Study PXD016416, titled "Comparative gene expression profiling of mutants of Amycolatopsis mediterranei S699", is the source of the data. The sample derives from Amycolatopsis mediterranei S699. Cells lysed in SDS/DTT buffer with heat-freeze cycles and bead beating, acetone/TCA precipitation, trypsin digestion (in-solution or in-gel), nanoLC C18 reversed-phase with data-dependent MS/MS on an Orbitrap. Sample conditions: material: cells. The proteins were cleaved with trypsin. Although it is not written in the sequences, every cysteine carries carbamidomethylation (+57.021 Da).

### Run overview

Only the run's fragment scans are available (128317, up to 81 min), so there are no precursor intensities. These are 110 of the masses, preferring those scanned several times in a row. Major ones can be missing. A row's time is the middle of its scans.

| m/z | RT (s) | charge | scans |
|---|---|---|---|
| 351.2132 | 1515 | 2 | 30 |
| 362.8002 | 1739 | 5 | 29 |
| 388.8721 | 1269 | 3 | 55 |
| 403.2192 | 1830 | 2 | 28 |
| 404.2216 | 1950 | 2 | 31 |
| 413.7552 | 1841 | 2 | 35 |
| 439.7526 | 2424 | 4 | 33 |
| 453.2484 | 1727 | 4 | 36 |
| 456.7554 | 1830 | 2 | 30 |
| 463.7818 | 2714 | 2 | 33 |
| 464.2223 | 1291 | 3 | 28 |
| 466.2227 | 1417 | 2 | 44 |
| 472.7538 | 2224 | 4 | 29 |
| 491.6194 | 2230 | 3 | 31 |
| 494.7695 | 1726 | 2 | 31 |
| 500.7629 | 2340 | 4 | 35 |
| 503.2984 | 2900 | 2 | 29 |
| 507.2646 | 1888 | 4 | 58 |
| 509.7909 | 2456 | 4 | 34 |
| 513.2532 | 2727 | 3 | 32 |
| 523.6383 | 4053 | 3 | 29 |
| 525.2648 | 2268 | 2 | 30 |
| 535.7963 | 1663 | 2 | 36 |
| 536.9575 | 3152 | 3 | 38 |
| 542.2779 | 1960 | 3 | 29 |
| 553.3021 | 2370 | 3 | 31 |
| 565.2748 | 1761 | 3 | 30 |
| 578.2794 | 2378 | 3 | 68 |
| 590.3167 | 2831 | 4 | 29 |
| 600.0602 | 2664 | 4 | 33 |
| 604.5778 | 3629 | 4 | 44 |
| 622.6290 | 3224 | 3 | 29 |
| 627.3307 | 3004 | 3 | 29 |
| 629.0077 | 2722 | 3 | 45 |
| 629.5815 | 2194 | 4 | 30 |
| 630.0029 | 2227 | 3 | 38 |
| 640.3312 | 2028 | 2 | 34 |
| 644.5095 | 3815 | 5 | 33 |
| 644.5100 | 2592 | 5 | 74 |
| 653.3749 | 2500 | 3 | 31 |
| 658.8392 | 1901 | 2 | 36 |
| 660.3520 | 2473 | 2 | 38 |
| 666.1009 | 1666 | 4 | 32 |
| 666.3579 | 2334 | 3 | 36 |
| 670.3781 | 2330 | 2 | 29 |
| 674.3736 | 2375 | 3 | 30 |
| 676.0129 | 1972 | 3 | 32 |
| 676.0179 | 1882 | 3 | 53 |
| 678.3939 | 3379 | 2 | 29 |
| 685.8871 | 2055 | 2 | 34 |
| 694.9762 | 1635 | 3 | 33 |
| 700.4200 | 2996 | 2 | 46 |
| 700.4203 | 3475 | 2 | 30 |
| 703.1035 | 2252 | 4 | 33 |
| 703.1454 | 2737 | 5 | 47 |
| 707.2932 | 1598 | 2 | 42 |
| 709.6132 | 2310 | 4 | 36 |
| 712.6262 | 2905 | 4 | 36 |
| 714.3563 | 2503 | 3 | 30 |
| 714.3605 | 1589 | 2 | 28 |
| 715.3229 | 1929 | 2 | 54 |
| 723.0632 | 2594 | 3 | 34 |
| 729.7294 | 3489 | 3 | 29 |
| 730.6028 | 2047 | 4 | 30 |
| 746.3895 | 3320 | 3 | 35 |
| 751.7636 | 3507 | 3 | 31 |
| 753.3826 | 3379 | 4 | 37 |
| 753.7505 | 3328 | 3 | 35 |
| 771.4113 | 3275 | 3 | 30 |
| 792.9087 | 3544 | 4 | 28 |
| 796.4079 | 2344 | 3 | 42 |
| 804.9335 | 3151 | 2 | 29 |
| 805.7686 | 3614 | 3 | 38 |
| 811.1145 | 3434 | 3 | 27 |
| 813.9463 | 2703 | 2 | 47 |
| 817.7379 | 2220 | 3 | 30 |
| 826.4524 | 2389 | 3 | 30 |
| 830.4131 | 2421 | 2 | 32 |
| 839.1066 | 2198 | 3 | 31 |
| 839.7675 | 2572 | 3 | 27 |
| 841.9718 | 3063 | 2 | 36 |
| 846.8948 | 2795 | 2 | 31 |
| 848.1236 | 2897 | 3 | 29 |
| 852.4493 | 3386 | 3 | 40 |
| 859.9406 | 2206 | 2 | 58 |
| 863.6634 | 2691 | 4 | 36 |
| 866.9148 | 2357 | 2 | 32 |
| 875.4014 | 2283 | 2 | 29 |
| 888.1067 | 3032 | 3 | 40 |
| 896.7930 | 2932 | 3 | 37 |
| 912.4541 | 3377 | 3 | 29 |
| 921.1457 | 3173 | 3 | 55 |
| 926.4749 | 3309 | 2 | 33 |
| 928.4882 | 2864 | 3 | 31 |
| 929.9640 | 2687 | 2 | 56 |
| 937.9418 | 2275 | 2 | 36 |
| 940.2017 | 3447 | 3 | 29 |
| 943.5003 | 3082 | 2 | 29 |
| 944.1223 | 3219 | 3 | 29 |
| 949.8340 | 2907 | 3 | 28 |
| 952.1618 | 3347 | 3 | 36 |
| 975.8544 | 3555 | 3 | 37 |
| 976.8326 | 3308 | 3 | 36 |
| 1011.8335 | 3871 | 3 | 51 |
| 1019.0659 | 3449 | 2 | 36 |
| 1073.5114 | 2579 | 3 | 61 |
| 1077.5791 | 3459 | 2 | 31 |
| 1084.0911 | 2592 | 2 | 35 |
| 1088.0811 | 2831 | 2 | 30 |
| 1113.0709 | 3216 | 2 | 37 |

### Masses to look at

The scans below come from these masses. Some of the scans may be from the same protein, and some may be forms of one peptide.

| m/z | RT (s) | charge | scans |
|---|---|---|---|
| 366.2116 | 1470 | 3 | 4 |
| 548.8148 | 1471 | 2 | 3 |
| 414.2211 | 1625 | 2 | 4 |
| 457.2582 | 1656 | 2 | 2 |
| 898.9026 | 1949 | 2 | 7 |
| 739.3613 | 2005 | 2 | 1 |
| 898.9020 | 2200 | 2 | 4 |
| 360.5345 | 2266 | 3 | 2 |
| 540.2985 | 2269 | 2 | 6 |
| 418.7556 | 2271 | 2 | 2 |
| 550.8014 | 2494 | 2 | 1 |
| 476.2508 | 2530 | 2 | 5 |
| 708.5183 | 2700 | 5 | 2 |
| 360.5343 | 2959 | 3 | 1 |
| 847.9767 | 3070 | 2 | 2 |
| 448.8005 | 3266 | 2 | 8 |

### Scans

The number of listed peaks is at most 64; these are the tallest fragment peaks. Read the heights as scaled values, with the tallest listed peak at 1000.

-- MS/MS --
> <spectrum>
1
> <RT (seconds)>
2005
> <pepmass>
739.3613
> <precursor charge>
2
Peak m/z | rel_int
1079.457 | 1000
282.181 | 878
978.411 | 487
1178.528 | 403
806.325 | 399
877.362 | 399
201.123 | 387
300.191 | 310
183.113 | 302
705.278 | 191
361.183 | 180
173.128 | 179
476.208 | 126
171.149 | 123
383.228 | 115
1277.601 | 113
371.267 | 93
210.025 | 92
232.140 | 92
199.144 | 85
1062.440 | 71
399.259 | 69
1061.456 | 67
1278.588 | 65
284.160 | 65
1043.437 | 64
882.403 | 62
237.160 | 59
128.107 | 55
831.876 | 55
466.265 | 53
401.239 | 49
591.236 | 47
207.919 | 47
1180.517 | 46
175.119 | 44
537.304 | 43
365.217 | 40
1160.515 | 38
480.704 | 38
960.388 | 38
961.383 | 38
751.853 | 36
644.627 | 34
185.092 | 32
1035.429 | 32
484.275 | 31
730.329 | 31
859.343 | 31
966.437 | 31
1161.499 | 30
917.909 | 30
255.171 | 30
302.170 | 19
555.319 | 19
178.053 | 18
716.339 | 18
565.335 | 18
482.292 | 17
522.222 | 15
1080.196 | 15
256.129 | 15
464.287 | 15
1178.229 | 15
Assigned peaks:
175.119  y1+
232.140  y2+
361.183  y3+
476.208  y4+
591.236  y5+
705.278  y6+
806.325  y7+
877.362  y8+
978.411  y9+
1079.457  y10+
1178.528  y11+
1277.601  y12+
201.123  b2+
300.191  b3+
399.259  b4+
961.383  y9-NH3+
480.704  y9-H2O++
1061.456  y10-H2O+
1062.440  y10-NH3+
1160.515  y11-H2O+
1161.499  y11-NH3+
183.113  b2-H2O+
282.181  b3-H2O+
482.292  b5-H2O+
173.128  a2+
371.267  a4+
171.149  int(VV-CO)
199.144  int(VV)
284.160  int(VTT-H2O)
302.170  int(VTT)
401.239  int(TVVT)
Leading candidate: VTVVTTATNDDEGR - 0.99
Protein: Large ribosomal subunit protein uL5 (rplE, A0A9R0NRD2)

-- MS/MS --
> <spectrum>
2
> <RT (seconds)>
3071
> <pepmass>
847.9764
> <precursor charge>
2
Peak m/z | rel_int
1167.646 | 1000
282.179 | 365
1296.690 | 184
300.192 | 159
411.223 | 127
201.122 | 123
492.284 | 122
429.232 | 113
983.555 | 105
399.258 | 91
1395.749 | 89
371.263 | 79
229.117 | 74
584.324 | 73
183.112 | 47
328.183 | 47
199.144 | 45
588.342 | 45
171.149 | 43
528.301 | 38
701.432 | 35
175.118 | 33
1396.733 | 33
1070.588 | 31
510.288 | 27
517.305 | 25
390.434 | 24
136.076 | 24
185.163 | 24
Assigned peaks:
175.118  y1+
517.305  y4+
588.342  y5+
701.432  y6+
983.555  y9+
492.284  y9++
1070.588  y10+
1167.646  y11+
584.324  y11++
1296.690  y12+
1395.749  y13+
201.122  b2+
300.192  b3+
399.258  b4+
528.301  b5+
183.112  b2-H2O+
282.179  b3-H2O+
510.288  b5-H2O+
371.263  a4+
171.149  int(VV-CO)
199.144  int(VV)
229.117  int(VE)
328.183  int(VVE)
429.232  int(TVVE)
Leading candidate: VTVVEPSPNALATLQR - 0.99
Protein: Methyltransferase (RAM_32170, A0A9R0P210)

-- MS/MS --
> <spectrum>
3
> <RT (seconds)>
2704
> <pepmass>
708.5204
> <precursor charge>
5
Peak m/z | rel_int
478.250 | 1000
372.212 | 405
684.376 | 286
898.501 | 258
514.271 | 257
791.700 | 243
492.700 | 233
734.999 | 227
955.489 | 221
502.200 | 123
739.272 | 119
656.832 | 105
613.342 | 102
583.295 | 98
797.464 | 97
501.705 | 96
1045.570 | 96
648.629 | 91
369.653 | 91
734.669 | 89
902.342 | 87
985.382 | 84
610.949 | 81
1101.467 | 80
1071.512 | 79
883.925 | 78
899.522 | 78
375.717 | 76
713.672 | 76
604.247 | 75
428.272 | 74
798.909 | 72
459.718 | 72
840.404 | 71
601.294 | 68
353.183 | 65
Assigned peaks:
428.272  y3+
372.212  y6++
955.489  y8+
478.250  y8++
656.832  y11++
610.949  y15+++
734.669  y18+++
840.404  y21+++
583.295  y10-H2O++
739.272  b7-NH3+
369.653  b7-H2O++
902.342  b8-NH3+
501.705  b9-H2O++
502.200  b9-NH3++
604.247  b11-NH3++
734.999  y18+++ 13C
Leading candidate: QFDGHGNYTFGLNEQSM[Oxidation]FHEIDPDSIDRPR - 0.60
Protein: Large ribosomal subunit protein uL5 (rplE, A0A9R0NRD2), if the peptide is right

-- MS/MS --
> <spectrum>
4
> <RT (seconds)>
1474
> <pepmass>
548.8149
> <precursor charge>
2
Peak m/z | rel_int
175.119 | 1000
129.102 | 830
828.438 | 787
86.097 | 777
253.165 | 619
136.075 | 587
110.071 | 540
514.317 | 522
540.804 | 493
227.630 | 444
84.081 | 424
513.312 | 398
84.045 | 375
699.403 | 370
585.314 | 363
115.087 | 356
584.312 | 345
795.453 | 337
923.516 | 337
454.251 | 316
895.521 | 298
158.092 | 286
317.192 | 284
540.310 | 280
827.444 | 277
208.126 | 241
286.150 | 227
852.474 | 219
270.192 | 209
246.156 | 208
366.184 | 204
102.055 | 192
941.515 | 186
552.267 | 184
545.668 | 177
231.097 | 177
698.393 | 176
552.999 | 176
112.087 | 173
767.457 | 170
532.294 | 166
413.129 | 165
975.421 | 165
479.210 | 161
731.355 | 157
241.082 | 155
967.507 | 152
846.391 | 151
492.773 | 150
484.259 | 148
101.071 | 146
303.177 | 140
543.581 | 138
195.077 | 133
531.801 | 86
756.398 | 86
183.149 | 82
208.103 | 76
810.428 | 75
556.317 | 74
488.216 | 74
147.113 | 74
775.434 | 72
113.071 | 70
Assigned peaks:
175.119  y1+
246.156  y2+
303.177  y3+
513.312  y5+
698.393  y7+
827.444  y8+
270.192  b2+
584.312  b5+
158.092  y1-NH3+
286.150  y3-NH3+
253.165  b2-NH3+
556.317  a5+
84.045  imm(E-H2O)
86.097  imm(L/I)
101.071  imm(Q)
102.055  imm(E)
112.087  imm(R-NH3)
Leading candidate: LREGQPIGAR - 0.99
Protein: Large ribosomal subunit protein uL5 (rplE, A0A9R0NRD2)

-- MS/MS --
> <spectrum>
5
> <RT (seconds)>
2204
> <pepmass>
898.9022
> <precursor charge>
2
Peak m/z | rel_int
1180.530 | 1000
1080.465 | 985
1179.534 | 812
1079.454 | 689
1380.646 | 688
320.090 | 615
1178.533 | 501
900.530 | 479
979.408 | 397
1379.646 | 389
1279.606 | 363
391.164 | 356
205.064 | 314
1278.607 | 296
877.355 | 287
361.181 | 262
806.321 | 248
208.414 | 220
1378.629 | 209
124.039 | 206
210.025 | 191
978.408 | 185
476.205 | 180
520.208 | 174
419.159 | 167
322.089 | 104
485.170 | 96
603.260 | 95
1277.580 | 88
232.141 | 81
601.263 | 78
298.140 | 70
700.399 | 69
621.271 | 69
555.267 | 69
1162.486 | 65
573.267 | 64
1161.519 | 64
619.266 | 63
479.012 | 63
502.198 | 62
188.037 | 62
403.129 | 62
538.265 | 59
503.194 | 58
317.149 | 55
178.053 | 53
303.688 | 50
Against scan 1, this peptide measures about 319.08 Da heavier. Shared peaks include scan 1's y3+, y4+, y7+, y8+, y9+, y10+, y11+ and y12+. Shifted by that mass: that scan's b2+ to 520.208 (b5+ here), b3+ to 619.266 (b6+ here).
Assigned peaks:
232.141  y2+
361.181  y3+
476.205  y4+
806.321  y7+
877.355  y8+
978.408  y9+
1079.454  y10+
1178.533  y11+
1277.580  y12+
1378.629  y13+
205.064  b2+
320.090  b3+
419.159  b4+
520.208  b5+
619.266  b6+
1161.519  y11-NH3+
502.198  b5-H2O+
601.263  b6-H2O+
391.164  a4+
Leading candidate: GM[Oxidation]DVTVVTTATNDDEGR - 0.99
Protein: Large ribosomal subunit protein uL5 (rplE, A0A9R0NRD2)

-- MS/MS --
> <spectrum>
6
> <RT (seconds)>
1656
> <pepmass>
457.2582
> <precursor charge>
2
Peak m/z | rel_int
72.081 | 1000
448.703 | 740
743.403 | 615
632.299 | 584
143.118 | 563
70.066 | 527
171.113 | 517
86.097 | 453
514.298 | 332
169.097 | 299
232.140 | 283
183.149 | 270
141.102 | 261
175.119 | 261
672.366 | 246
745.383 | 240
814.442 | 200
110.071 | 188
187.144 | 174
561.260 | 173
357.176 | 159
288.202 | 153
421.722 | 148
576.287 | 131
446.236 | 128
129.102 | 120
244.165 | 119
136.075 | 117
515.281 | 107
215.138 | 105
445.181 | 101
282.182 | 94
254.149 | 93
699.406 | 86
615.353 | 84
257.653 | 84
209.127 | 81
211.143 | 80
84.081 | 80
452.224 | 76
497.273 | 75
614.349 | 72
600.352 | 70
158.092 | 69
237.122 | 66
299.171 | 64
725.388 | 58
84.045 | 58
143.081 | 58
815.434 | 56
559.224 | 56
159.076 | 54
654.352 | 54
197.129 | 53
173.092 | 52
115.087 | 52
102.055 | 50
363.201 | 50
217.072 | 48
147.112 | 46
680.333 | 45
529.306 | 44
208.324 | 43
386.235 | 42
Assigned peaks:
175.119  y1+
288.202  y2+
514.298  y4+
257.653  y4++
672.366  y6+
743.403  y7+
814.442  y8+
171.113  b2+
299.171  b4+
497.273  b6+
158.092  y1-NH3+
654.352  y6-H2O+
725.388  y7-H2O+
363.201  y7-H2O++
143.118  a2+
115.087  int(AA-CO)
143.081  int(AA)
159.076  int(GT)
70.066  imm(P)
72.081  imm(V)
84.045  imm(E-H2O)
86.097  imm(L/I)
102.055  imm(E)
Leading candidate: VAAGTPELR - 0.99
Protein: Methyltransferase (RAM_32170, A0A9R0P210)
Likely interfering peptide: APIADVDGR (2+), giving b2+ 169.097, y2+ 232.140, b3+ 282.182, y4+ 446.236, y5+ 561.260, y6+ 632.299, y7+ 745.383

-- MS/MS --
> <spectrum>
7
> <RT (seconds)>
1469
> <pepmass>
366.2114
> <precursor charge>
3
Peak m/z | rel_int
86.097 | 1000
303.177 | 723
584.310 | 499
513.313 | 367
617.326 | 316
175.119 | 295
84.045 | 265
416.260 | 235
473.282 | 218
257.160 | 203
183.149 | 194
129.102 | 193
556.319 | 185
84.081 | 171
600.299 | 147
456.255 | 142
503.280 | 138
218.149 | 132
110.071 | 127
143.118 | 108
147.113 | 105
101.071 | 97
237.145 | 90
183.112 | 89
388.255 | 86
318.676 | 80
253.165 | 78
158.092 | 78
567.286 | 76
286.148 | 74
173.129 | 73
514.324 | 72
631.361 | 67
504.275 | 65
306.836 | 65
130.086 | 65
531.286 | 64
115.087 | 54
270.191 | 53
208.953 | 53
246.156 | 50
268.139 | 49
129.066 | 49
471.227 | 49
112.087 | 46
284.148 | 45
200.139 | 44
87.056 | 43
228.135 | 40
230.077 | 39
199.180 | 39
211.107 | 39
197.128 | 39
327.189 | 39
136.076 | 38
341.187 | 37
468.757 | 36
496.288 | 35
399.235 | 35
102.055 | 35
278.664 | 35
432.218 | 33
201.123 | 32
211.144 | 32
The same neutral mass as scan 4, in a different charge state and at about the same time. The peaks in common include scan 4's b2+, b5+, y1+, y2+, y3+ and y5+.
Assigned peaks:
175.119  y1+
246.156  y2+
303.177  y3+
416.260  y4+
513.313  y5+
257.160  y5++
270.191  b2+
399.235  b3+
456.255  b4+
584.310  b5+
341.187  b6++
158.092  y1-NH3+
286.148  y3-NH3+
496.288  y5-NH3+
253.165  b2-NH3+
567.286  b5-NH3+
284.148  b5-NH3++
556.319  a5+
129.066  int(GA)
183.149  int(PI-CO)
211.144  int(PI)
471.227  int(REGQ)
84.045  imm(E-H2O)
86.097  imm(L/I)
101.071  imm(Q)
102.055  imm(E)
112.087  imm(R-NH3)
Leading candidate: LREGQPIGAR - 0.99
Protein: Large ribosomal subunit protein uL5 (rplE, A0A9R0NRD2)

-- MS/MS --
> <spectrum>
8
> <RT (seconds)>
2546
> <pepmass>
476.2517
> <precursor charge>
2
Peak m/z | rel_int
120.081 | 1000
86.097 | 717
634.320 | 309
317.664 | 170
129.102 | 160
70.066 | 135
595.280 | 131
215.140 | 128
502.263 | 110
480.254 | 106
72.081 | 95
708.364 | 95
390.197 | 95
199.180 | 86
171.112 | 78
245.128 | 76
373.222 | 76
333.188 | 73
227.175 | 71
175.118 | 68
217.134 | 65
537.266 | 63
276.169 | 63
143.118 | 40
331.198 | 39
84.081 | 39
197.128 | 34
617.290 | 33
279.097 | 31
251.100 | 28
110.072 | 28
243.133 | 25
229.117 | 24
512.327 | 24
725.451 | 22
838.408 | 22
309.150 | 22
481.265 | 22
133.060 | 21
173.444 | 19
Assigned peaks:
133.060  y1+
390.197  y3+
537.266  y4+
634.320  y5+
317.664  y5++
838.408  y7+
171.112  b2+
617.290  y5-NH3+
309.150  y5-NH3++
143.118  a2+
217.134  int(FP-CO)
245.128  int(FP)
276.169  int(FK)
373.222  int(PFK)
502.263  int(PFKE)
70.066  imm(P)
84.081  imm(K-NH3)
86.097  imm(L/I)
120.081  imm(F)
Leading candidate: LGFPFKEN - 0.99
Protein: Large ribosomal subunit protein uL5 (rplE, A0A9R0NRD2)

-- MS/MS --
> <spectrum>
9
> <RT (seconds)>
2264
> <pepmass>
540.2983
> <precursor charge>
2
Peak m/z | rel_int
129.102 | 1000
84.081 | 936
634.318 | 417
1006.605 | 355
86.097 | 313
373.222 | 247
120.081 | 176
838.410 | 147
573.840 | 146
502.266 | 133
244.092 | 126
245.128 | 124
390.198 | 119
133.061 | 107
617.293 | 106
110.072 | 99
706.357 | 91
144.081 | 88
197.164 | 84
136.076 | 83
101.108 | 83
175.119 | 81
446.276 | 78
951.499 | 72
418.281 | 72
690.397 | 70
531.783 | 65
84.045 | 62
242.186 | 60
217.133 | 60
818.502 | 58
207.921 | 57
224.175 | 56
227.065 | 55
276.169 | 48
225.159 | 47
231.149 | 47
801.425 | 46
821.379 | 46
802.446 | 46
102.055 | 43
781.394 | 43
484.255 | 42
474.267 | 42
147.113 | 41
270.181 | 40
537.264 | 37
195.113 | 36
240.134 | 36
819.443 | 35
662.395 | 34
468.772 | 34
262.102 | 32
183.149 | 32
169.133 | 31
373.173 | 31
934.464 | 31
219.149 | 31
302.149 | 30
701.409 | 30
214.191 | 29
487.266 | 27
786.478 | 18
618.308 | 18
Compared with scan 8, this peptide measures about 128.09 Da heavier. Shared peaks include scan 8's y1+, y3+, y4+, y5+ and y7+.
Assigned peaks:
133.061  y1+
262.102  y2+
390.198  y3+
537.264  y4+
634.318  y5+
781.394  y6+
838.410  y7+
951.499  y8+
242.186  b2+
446.276  b4+
690.397  b6+
474.267  b8++
244.092  y2-H2O+
373.173  y3-NH3+
617.293  y5-NH3+
821.379  y7-NH3+
934.464  y8-NH3+
224.175  b2-H2O+
225.159  b2-NH3+
101.108  a1+
214.191  a2+
418.281  a4+
531.783  precursor-NH3++
302.149  int(GFP)
373.222  int(PFK)
502.266  int(PFKE)
84.045  imm(E-H2O)
84.081  imm(K-NH3)
86.097  imm(L/I)
102.055  imm(E)
120.081  imm(F)
Leading candidate: KLGFPFKEN - 0.99
Protein: Large ribosomal subunit protein uL5 (rplE, A0A9R0NRD2)

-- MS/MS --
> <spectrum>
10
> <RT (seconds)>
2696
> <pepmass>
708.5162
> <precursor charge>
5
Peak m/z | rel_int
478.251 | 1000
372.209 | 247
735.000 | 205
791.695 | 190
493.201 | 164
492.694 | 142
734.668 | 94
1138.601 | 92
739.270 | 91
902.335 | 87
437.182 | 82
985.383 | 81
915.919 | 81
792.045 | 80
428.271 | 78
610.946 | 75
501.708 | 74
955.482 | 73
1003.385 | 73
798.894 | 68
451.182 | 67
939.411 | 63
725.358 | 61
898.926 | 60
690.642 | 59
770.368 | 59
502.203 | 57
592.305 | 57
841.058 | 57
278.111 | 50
Assigned peaks:
428.271  y3+
372.209  y6++
955.482  y8+
478.251  y8++
592.305  y10++
725.358  y12++
798.894  y13++
915.919  y15++
610.946  y15+++
734.668  y18+++
739.270  b7-NH3+
902.335  b8-NH3+
451.182  b8-H2O++
1003.385  b9-NH3+
501.708  b9-H2O++
502.203  b9-NH3++
278.111  int(NY)
735.000  y18+++ 13C
Leading candidate: QFDGHGNYTFGLNEQSM[Oxidation]FHEIDPDSIDRPR - 0.90
Protein: Large ribosomal subunit protein uL5 (rplE, A0A9R0NRD2)

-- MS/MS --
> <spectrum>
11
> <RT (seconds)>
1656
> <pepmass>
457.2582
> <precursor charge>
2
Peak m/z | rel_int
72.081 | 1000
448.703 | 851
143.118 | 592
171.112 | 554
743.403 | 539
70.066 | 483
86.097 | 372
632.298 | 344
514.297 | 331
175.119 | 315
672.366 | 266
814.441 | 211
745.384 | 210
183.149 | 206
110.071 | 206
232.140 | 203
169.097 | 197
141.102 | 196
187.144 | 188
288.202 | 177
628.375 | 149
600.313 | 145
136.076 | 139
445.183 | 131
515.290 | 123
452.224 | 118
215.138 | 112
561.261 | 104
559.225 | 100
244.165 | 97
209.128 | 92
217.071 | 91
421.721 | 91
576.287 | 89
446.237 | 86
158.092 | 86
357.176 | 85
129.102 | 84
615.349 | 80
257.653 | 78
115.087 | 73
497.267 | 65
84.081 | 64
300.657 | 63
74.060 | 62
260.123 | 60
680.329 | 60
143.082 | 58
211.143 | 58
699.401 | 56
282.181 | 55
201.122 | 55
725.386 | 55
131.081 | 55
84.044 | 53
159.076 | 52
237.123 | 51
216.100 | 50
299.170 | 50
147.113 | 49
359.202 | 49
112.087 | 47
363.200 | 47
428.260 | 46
Same precursor as scan 6 and at about the same time. The peaks in common include scan 6's b6+, y1+, y2+, y4+, y4++, y6+, y7+ and y8+.
Assigned peaks:
175.119  y1+
288.202  y2+
514.297  y4+
257.653  y4++
615.349  y5+
672.366  y6+
743.403  y7+
814.441  y8+
171.112  b2+
299.170  b4+
497.267  b6+
158.092  y1-NH3+
725.386  y7-H2O+
363.200  y7-H2O++
143.118  a2+
115.087  int(AA-CO)
131.081  int(GT-CO)
143.082  int(AA)
159.076  int(GT)
70.066  imm(P)
72.081  imm(V)
74.060  imm(T)
84.044  imm(E-H2O)
86.097  imm(L/I)
112.087  imm(R-NH3)
Leading candidate: VAAGTPELR - 0.99
Protein: Methyltransferase (RAM_32170, A0A9R0P210)
Likely interfering peptide: APIADVDGR (2+), giving b2+ 169.097, y2+ 232.140, b3+ 282.181, y4+ 446.237, y5+ 561.261, y6+ 632.298, y7+ 745.384

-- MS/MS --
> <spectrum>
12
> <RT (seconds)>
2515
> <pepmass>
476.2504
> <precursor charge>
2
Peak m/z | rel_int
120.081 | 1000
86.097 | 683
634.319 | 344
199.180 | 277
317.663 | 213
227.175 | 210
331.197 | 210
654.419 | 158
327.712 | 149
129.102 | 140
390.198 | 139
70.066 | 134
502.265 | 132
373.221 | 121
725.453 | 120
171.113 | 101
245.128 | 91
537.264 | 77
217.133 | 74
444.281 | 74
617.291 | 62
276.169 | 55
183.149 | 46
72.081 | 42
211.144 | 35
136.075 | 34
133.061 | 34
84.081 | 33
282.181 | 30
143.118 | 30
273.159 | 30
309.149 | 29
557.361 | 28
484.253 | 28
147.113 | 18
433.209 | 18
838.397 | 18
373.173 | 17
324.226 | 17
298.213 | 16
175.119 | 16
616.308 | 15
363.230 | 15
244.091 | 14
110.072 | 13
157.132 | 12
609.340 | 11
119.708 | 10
The same precursor as scan 8. The peaks in common include scan 8's b2+, y1+, y3+, y4+, y5+ and y5++.
Assigned peaks:
133.061  y1+
390.198  y3+
537.264  y4+
634.319  y5+
317.663  y5++
171.113  b2+
244.091  y2-H2O+
373.173  y3-NH3+
616.308  y5-H2O+
617.291  y5-NH3+
309.149  y5-NH3++
143.118  a2+
217.133  int(FP-CO)
245.128  int(FP)
276.169  int(FK)
373.221  int(PFK)
502.265  int(PFKE)
70.066  imm(P)
84.081  imm(K-NH3)
86.097  imm(L/I)
120.081  imm(F)
Leading candidate: LGFPFKEN - 0.99
Protein: Large ribosomal subunit protein uL5 (rplE, A0A9R0NRD2)
Likely interfering peptide: LLAPILPSK (2+), giving y1+ 147.113, b2+ 227.175, b3+ 298.213, y3+ 331.197, y4+ 444.281, y5+ 557.361, y6+ 654.419, y7+ 725.453

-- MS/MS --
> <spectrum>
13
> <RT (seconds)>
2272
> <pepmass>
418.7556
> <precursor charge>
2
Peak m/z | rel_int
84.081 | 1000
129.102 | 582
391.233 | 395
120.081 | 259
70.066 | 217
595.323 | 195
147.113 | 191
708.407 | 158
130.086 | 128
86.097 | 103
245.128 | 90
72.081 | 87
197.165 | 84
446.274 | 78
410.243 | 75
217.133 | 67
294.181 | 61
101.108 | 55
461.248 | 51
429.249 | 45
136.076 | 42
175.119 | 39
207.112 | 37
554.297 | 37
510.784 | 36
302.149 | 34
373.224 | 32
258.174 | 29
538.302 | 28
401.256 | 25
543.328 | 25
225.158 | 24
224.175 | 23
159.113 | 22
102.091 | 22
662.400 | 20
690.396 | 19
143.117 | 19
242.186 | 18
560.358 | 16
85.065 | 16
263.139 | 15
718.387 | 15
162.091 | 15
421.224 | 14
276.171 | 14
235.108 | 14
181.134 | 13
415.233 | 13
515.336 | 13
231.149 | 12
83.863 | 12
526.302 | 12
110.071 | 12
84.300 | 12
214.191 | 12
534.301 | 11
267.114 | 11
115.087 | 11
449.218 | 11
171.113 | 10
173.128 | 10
Against scan 9, this peptide measures about 243.09 Da lighter. Shared peaks include that scan's b2+, b4+ and b6+. Moved by the same mass: scan 9's y3+ to 147.113 (y1+ here), y4+ to 294.181 (y2+ here), y5+ to 391.233 (y3+ here), y6+ to 538.302 (y4+ here), y7+ to 595.323 (y5+ here).
Assigned peaks:
147.113  y1+
294.181  y2+
391.233  y3+
538.302  y4+
595.323  y5+
708.407  y6+
242.186  b2+
446.274  b4+
543.328  b5+
690.396  b6+
129.102  y1-H2O+
130.086  y1-NH3+
276.171  y2-H2O+
373.224  y3-H2O+
224.175  b2-H2O+
225.158  b2-NH3+
429.249  b4-NH3+
526.302  b5-NH3+
101.108  a1+
214.191  a2+
515.336  a5+
662.400  a6+
410.243  precursor-NH3++
143.117  int(LG-CO)
171.113  int(LG)
217.133  int(FP-CO)
245.128  int(FP)
302.149  int(GFP)
415.233  int(LGFP)
449.218  int(GFPF)
70.066  imm(P)
84.081  imm(K-NH3)
86.097  imm(L/I)
120.081  imm(F)
Leading candidate: KLGFPFK - 0.99
Protein: Large ribosomal subunit protein uL5 (rplE, A0A9R0NRD2)

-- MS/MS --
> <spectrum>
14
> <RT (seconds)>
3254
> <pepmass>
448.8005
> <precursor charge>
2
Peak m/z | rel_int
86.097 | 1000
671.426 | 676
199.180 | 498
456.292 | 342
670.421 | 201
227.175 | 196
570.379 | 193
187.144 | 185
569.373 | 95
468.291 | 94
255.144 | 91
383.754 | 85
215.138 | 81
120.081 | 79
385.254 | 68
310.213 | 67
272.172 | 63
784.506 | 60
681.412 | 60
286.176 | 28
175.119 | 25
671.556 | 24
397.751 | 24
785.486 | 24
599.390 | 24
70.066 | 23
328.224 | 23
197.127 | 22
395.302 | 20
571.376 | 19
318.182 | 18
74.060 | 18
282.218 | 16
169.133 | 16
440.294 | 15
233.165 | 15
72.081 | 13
Assigned peaks:
175.119  y1+
272.172  y2+
385.254  y3+
456.292  y4+
569.373  y5+
670.421  y6+
227.175  b2+
328.224  b3+
255.144  y2-NH3+
310.213  b3-H2O+
199.180  a2+
440.294  precursor-NH3++
187.144  int(LT-CO)
197.127  int(LT-H2O)
215.138  int(LT)
286.176  int(TIA)
70.066  imm(P)
74.060  imm(T)
86.097  imm(L/I)
Leading candidate: LLTIALPR - 0.99
Protein: Large ribosomal subunit protein uL5 (rplE, A0A9R0NRD2)

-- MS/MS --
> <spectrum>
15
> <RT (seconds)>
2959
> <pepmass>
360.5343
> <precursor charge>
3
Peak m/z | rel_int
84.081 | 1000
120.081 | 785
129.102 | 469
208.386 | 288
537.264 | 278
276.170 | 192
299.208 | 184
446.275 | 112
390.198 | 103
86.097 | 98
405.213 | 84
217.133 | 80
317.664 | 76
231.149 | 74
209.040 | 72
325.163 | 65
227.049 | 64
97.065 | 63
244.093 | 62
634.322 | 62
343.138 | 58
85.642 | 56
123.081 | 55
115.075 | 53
Same neutral mass as scan 9, at another charge, but 12 min later. The peaks in common include that scan's b4+, y3+, y4+ and y5+.
Assigned peaks:
390.198  y3+
537.264  y4+
634.322  y5+
317.664  y5++
299.208  b3+
446.275  b4+
244.093  y2-H2O+
405.213  int(FKE)
84.081  imm(K-NH3)
86.097  imm(L/I)
120.081  imm(F)
Leading candidate: KLGFPFKEN - 0.99
Protein: Large ribosomal subunit protein uL5 (rplE, A0A9R0NRD2)

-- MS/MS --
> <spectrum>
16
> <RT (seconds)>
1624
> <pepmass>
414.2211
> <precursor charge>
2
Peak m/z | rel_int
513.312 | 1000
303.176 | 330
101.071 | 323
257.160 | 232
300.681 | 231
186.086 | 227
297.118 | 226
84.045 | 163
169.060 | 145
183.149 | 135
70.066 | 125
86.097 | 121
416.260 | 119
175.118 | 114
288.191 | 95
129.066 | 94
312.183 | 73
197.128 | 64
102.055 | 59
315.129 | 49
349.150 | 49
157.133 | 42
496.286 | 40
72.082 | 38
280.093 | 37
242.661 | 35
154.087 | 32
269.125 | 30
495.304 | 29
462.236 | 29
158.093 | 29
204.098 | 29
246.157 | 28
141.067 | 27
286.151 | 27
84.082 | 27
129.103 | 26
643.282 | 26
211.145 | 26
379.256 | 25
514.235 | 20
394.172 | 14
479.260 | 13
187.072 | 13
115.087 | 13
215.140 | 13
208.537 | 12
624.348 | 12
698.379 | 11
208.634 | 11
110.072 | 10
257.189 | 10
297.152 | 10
Against scan 7, the neutral mass is about 269.18 Da lighter. The peaks in common include scan 7's y1+, y2+, y3+, y4+, y5+ and y5++. Moved by the same mass: that scan's b4+ to 187.072 (b2+ here), b5+ to 315.129 (b3+ here).
Assigned peaks:
175.118  y1+
246.157  y2+
303.176  y3+
416.260  y4+
208.634  y4++
513.312  y5+
257.160  y5++
187.072  b2+
315.129  b3+
158.093  y1-NH3+
286.151  y3-NH3+
496.286  y5-NH3+
624.348  y6-NH3+
169.060  b2-H2O+
297.118  b3-H2O+
394.172  b4-H2O+
102.055  a1+
129.066  int(GA)
183.149  int(PI-CO)
186.086  int(GQ)
211.145  int(PI)
70.066  imm(P)
84.045  imm(E-H2O)
86.097  imm(L/I)
101.071  imm(Q)
Leading candidate: EGQPIGAR - 0.99
Protein: Large ribosomal subunit protein uL5 (rplE, A0A9R0NRD2)

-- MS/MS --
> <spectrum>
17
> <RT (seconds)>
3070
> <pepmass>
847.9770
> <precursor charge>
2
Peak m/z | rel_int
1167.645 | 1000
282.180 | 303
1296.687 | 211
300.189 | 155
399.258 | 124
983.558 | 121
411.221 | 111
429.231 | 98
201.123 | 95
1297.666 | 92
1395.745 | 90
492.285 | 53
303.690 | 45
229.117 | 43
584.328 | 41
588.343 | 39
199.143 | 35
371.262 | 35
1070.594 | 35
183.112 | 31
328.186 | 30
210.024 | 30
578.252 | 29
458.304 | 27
Same precursor as scan 2 and at about the same time. Shared peaks include that scan's y5+, y9+, y9++, y10+, y11+, y11++, y12+ and y13+.
Assigned peaks:
588.343  y5+
983.558  y9+
492.285  y9++
1070.594  y10+
1167.645  y11+
584.328  y11++
1296.687  y12+
1395.745  y13+
201.123  b2+
300.189  b3+
399.258  b4+
183.112  b2-H2O+
282.180  b3-H2O+
371.262  a4+
199.143  int(VV)
229.117  int(VE)
328.186  int(VVE)
429.231  int(TVVE)
Leading candidate: VTVVEPSPNALATLQR - 0.90
Protein: Methyltransferase (RAM_32170, A0A9R0P210)

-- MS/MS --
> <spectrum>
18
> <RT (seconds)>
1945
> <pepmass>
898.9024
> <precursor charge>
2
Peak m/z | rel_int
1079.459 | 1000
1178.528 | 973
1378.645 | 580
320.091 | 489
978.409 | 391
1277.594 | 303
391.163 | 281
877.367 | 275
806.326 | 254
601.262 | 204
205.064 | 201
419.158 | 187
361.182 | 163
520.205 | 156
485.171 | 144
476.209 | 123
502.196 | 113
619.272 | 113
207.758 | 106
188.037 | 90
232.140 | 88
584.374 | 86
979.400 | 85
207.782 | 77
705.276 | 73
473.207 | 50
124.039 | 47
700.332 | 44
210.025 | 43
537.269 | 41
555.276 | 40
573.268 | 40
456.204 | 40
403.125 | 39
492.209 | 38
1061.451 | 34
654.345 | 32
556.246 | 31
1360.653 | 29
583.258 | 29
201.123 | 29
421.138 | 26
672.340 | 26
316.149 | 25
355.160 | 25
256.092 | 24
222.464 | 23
The same precursor as scan 5, but 4 min earlier. The peaks in common include that scan's y4+, y7+, y8+, y9+, y10+, y11+, y12+ and y13+.
Assigned peaks:
232.140  y2+
361.182  y3+
476.209  y4+
705.276  y6+
806.326  y7+
877.367  y8+
978.409  y9+
1079.459  y10+
1178.528  y11+
1277.594  y12+
1378.645  y13+
205.064  b2+
320.091  b3+
419.158  b4+
520.205  b5+
619.272  b6+
1061.451  y10-H2O+
256.092  b3-CH4SO+
355.160  b4-CH4SO+
502.196  b5-H2O+
555.276  b6-CH4SO+
601.262  b6-H2O+
654.345  b7-CH4SO+
700.332  b7-H2O+
391.163  a4+
492.209  a5+
201.123  int(VT)
316.149  int(DVT)
Leading candidate: GM[Oxidation]DVTVVTTATNDDEGR - 0.99
Protein: Large ribosomal subunit protein uL5 (rplE, A0A9R0NRD2)

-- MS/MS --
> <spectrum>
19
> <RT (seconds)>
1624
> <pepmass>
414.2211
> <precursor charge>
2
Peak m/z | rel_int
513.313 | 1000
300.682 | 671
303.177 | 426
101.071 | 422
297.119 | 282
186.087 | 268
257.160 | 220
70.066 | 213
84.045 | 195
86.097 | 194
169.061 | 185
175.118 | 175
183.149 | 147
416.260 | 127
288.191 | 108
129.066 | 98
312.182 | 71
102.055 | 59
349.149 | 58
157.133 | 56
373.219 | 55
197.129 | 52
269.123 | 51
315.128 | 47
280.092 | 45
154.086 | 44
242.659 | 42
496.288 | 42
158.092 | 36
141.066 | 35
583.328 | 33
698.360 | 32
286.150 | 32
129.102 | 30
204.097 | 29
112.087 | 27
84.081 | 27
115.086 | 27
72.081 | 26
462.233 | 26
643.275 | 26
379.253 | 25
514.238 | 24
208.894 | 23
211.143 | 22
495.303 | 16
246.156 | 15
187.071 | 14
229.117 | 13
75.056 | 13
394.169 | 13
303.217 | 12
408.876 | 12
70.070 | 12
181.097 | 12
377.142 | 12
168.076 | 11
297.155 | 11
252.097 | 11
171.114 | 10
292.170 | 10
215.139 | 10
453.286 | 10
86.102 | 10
Same precursor as scan 16 and at about the same time. Recurring here: scan 16's b2+, b3+, y1+, y2+, y3+, y4+, y5+ and y5++.
Assigned peaks:
175.118  y1+
246.156  y2+
303.177  y3+
416.260  y4+
513.313  y5+
257.160  y5++
187.071  b2+
315.128  b3+
158.092  y1-NH3+
286.150  y3-NH3+
496.288  y5-NH3+
169.061  b2-H2O+
297.119  b3-H2O+
394.169  b4-H2O+
102.055  a1+
129.066  int(GA)
171.114  int(IG)
183.149  int(PI-CO)
186.087  int(GQ)
211.143  int(PI)
70.066  imm(P)
84.045  imm(E-H2O)
86.097  imm(L/I)
101.071  imm(Q)
112.087  imm(R-NH3)
Leading candidate: EGQPIGAR - 0.99
Protein: Large ribosomal subunit protein uL5 (rplE, A0A9R0NRD2)

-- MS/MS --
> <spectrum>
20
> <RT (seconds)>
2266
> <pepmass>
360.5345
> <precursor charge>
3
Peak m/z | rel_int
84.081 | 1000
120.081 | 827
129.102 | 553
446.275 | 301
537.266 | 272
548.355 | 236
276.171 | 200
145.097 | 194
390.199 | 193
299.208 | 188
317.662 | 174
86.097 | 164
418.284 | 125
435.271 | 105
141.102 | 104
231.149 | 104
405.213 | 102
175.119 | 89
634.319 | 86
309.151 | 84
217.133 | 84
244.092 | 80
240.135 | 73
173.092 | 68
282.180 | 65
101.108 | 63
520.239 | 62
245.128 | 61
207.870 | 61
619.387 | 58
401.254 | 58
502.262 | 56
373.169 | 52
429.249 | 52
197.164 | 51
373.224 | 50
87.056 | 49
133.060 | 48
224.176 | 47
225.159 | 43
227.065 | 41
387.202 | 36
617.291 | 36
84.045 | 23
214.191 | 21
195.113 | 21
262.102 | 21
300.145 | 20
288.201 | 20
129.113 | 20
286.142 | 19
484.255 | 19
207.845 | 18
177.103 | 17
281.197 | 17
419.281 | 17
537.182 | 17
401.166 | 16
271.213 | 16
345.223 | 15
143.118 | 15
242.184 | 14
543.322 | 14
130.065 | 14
The same neutral mass as scan 9, at another charge and at about the same time. The peaks in common include that scan's b2+, b4+, y1+, y2+, y3+, y4+ and y5+.
Assigned peaks:
133.060  y1+
262.102  y2+
390.199  y3+
537.266  y4+
634.319  y5+
317.662  y5++
242.184  b2+
299.208  b3+
446.275  b4+
543.322  b5+
244.092  y2-H2O+
373.169  y3-NH3+
520.239  y4-NH3+
617.291  y5-NH3+
309.151  y5-NH3++
224.176  b2-H2O+
225.159  b2-NH3+
281.197  b3-H2O+
282.180  b3-NH3+
141.102  b3-H2O++
429.249  b4-NH3+
101.108  a1+
214.191  a2+
271.213  a3+
217.133  int(FP-CO)
245.128  int(FP)
276.171  int(FK)
373.224  int(PFK)
387.202  int(FKE-H2O)
405.213  int(FKE)
502.262  int(PFKE)
84.045  imm(E-H2O)
84.081  imm(K-NH3)
86.097  imm(L/I)
87.056  imm(N)
120.081  imm(F)
Leading candidate: KLGFPFKEN - 0.99
Protein: Large ribosomal subunit protein uL5 (rplE, A0A9R0NRD2)

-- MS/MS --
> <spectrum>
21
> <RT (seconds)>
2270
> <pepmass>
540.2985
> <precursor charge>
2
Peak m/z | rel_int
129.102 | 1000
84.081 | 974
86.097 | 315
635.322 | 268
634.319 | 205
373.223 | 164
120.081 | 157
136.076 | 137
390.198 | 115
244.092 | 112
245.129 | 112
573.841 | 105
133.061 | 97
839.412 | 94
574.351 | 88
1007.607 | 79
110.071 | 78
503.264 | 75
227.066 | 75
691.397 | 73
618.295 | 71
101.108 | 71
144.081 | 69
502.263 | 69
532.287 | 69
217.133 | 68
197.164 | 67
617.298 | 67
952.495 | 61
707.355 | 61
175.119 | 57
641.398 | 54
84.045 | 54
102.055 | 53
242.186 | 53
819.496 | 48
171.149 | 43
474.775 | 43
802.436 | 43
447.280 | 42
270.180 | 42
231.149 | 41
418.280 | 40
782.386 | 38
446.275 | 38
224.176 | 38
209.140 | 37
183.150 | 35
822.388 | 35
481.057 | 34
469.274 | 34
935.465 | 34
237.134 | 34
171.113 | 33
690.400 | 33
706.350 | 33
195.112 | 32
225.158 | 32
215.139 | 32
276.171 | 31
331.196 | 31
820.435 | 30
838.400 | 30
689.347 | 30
The same precursor as scan 9 and at about the same time. Shared peaks include scan 9's b2+, b4+, b6+, y1+, y3+, y5+ and y7+.
Assigned peaks:
133.061  y1+
390.198  y3+
634.319  y5+
838.400  y7+
242.186  b2+
446.275  b4+
690.400  b6+
244.092  y2-H2O+
617.298  y5-NH3+
224.176  b2-H2O+
225.158  b2-NH3+
101.108  a1+
418.280  a4+
373.223  int(PFK)
502.263  int(PFKE)
84.045  imm(E-H2O)
84.081  imm(K-NH3)
86.097  imm(L/I)
102.055  imm(E)
120.081  imm(F)
Leading candidate: KLGFPFKEN - 0.99
Protein: Large ribosomal subunit protein uL5 (rplE, A0A9R0NRD2)

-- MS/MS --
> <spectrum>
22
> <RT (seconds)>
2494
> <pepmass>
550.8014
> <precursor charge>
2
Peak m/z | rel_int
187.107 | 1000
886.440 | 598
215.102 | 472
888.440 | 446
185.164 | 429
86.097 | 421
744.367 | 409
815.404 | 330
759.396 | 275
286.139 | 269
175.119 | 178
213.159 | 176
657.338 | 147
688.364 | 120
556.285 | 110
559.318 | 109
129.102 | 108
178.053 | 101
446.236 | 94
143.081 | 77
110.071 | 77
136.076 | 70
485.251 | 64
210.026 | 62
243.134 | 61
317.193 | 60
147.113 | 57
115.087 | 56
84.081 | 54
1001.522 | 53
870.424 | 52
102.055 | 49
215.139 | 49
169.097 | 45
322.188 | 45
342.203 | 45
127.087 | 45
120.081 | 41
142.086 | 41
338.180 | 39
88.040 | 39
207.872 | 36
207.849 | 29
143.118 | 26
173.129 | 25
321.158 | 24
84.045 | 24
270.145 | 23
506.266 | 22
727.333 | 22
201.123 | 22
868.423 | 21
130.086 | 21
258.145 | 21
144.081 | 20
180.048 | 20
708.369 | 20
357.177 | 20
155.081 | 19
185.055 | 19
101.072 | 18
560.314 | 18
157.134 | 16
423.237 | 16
Assigned peaks:
175.119  y1+
317.193  y3+
446.236  y4+
559.318  y5+
688.364  y6+
759.396  y7+
888.440  y8+
1001.522  y9+
213.159  b2+
342.203  b3+
870.424  y8-H2O+
185.164  a2+
84.045  imm(E-H2O)
86.097  imm(L/I)
102.055  imm(E)
Leading candidate: VLEAEIEAAR - 0.99
Protein: Methyltransferase (RAM_32170, A0A9R0P210)
Likely interfering peptide: DVAASTAFYR (2+), giving b2+ 215.102, b3+ 286.139, y2+ 338.180, b4+ 357.177, y3+ 485.251, y4+ 556.285, y5+ 657.338, y6+ 744.367, y7+ 815.404, y8+ 886.440

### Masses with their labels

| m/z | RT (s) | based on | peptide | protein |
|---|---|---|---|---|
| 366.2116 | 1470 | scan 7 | LREGQPIGAR | rplE |
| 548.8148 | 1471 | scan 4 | LREGQPIGAR | rplE |
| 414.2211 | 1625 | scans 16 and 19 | EGQPIGAR | rplE |
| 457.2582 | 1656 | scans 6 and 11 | VAAGTPELR | Methyltransferase (A0A9R0P210) |
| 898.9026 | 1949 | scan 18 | GM[Oxidation]DVTVVTTATNDDEGR | rplE |
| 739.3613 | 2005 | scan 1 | VTVVTTATNDDEGR | rplE |
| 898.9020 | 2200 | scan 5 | GM[Oxidation]DVTVVTTATNDDEGR | rplE |
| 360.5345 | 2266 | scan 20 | KLGFPFKEN | rplE |
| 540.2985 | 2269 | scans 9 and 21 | KLGFPFKEN | rplE |
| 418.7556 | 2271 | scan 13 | KLGFPFK | rplE |
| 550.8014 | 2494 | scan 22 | VLEAEIEAAR | Methyltransferase (A0A9R0P210) |
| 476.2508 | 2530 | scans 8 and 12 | LGFPFKEN | rplE |
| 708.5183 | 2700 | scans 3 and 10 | QFDGHGNYTFGLNEQSM[Oxidation]FHEIDPDSIDRPR | rplE |
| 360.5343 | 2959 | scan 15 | KLGFPFKEN | rplE |
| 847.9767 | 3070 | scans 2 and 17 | VTVVEPSPNALATLQR | Methyltransferase (A0A9R0P210) |
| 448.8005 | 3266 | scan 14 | LLTIALPR | rplE |

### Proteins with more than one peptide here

- Scans 1, 4, 5, 7, 8, 9, 10, 12, 13, 14, 15, 16, 18, 19, 20 and 21: 9 peptides of Large ribosomal subunit protein uL5 (rplE, A0A9R0NRD2). These scans cover residues 86-95, 110-117, 128-174 and 179-187 of its 187 residues. Scan 3 may belong here too.
- Scans 2, 6, 11, 17 and 22: 3 peptides of Methyltransferase (RAM_32170, A0A9R0P210). These scans cover residues 17-26, 56-71 and 220-228 of its 241 residues.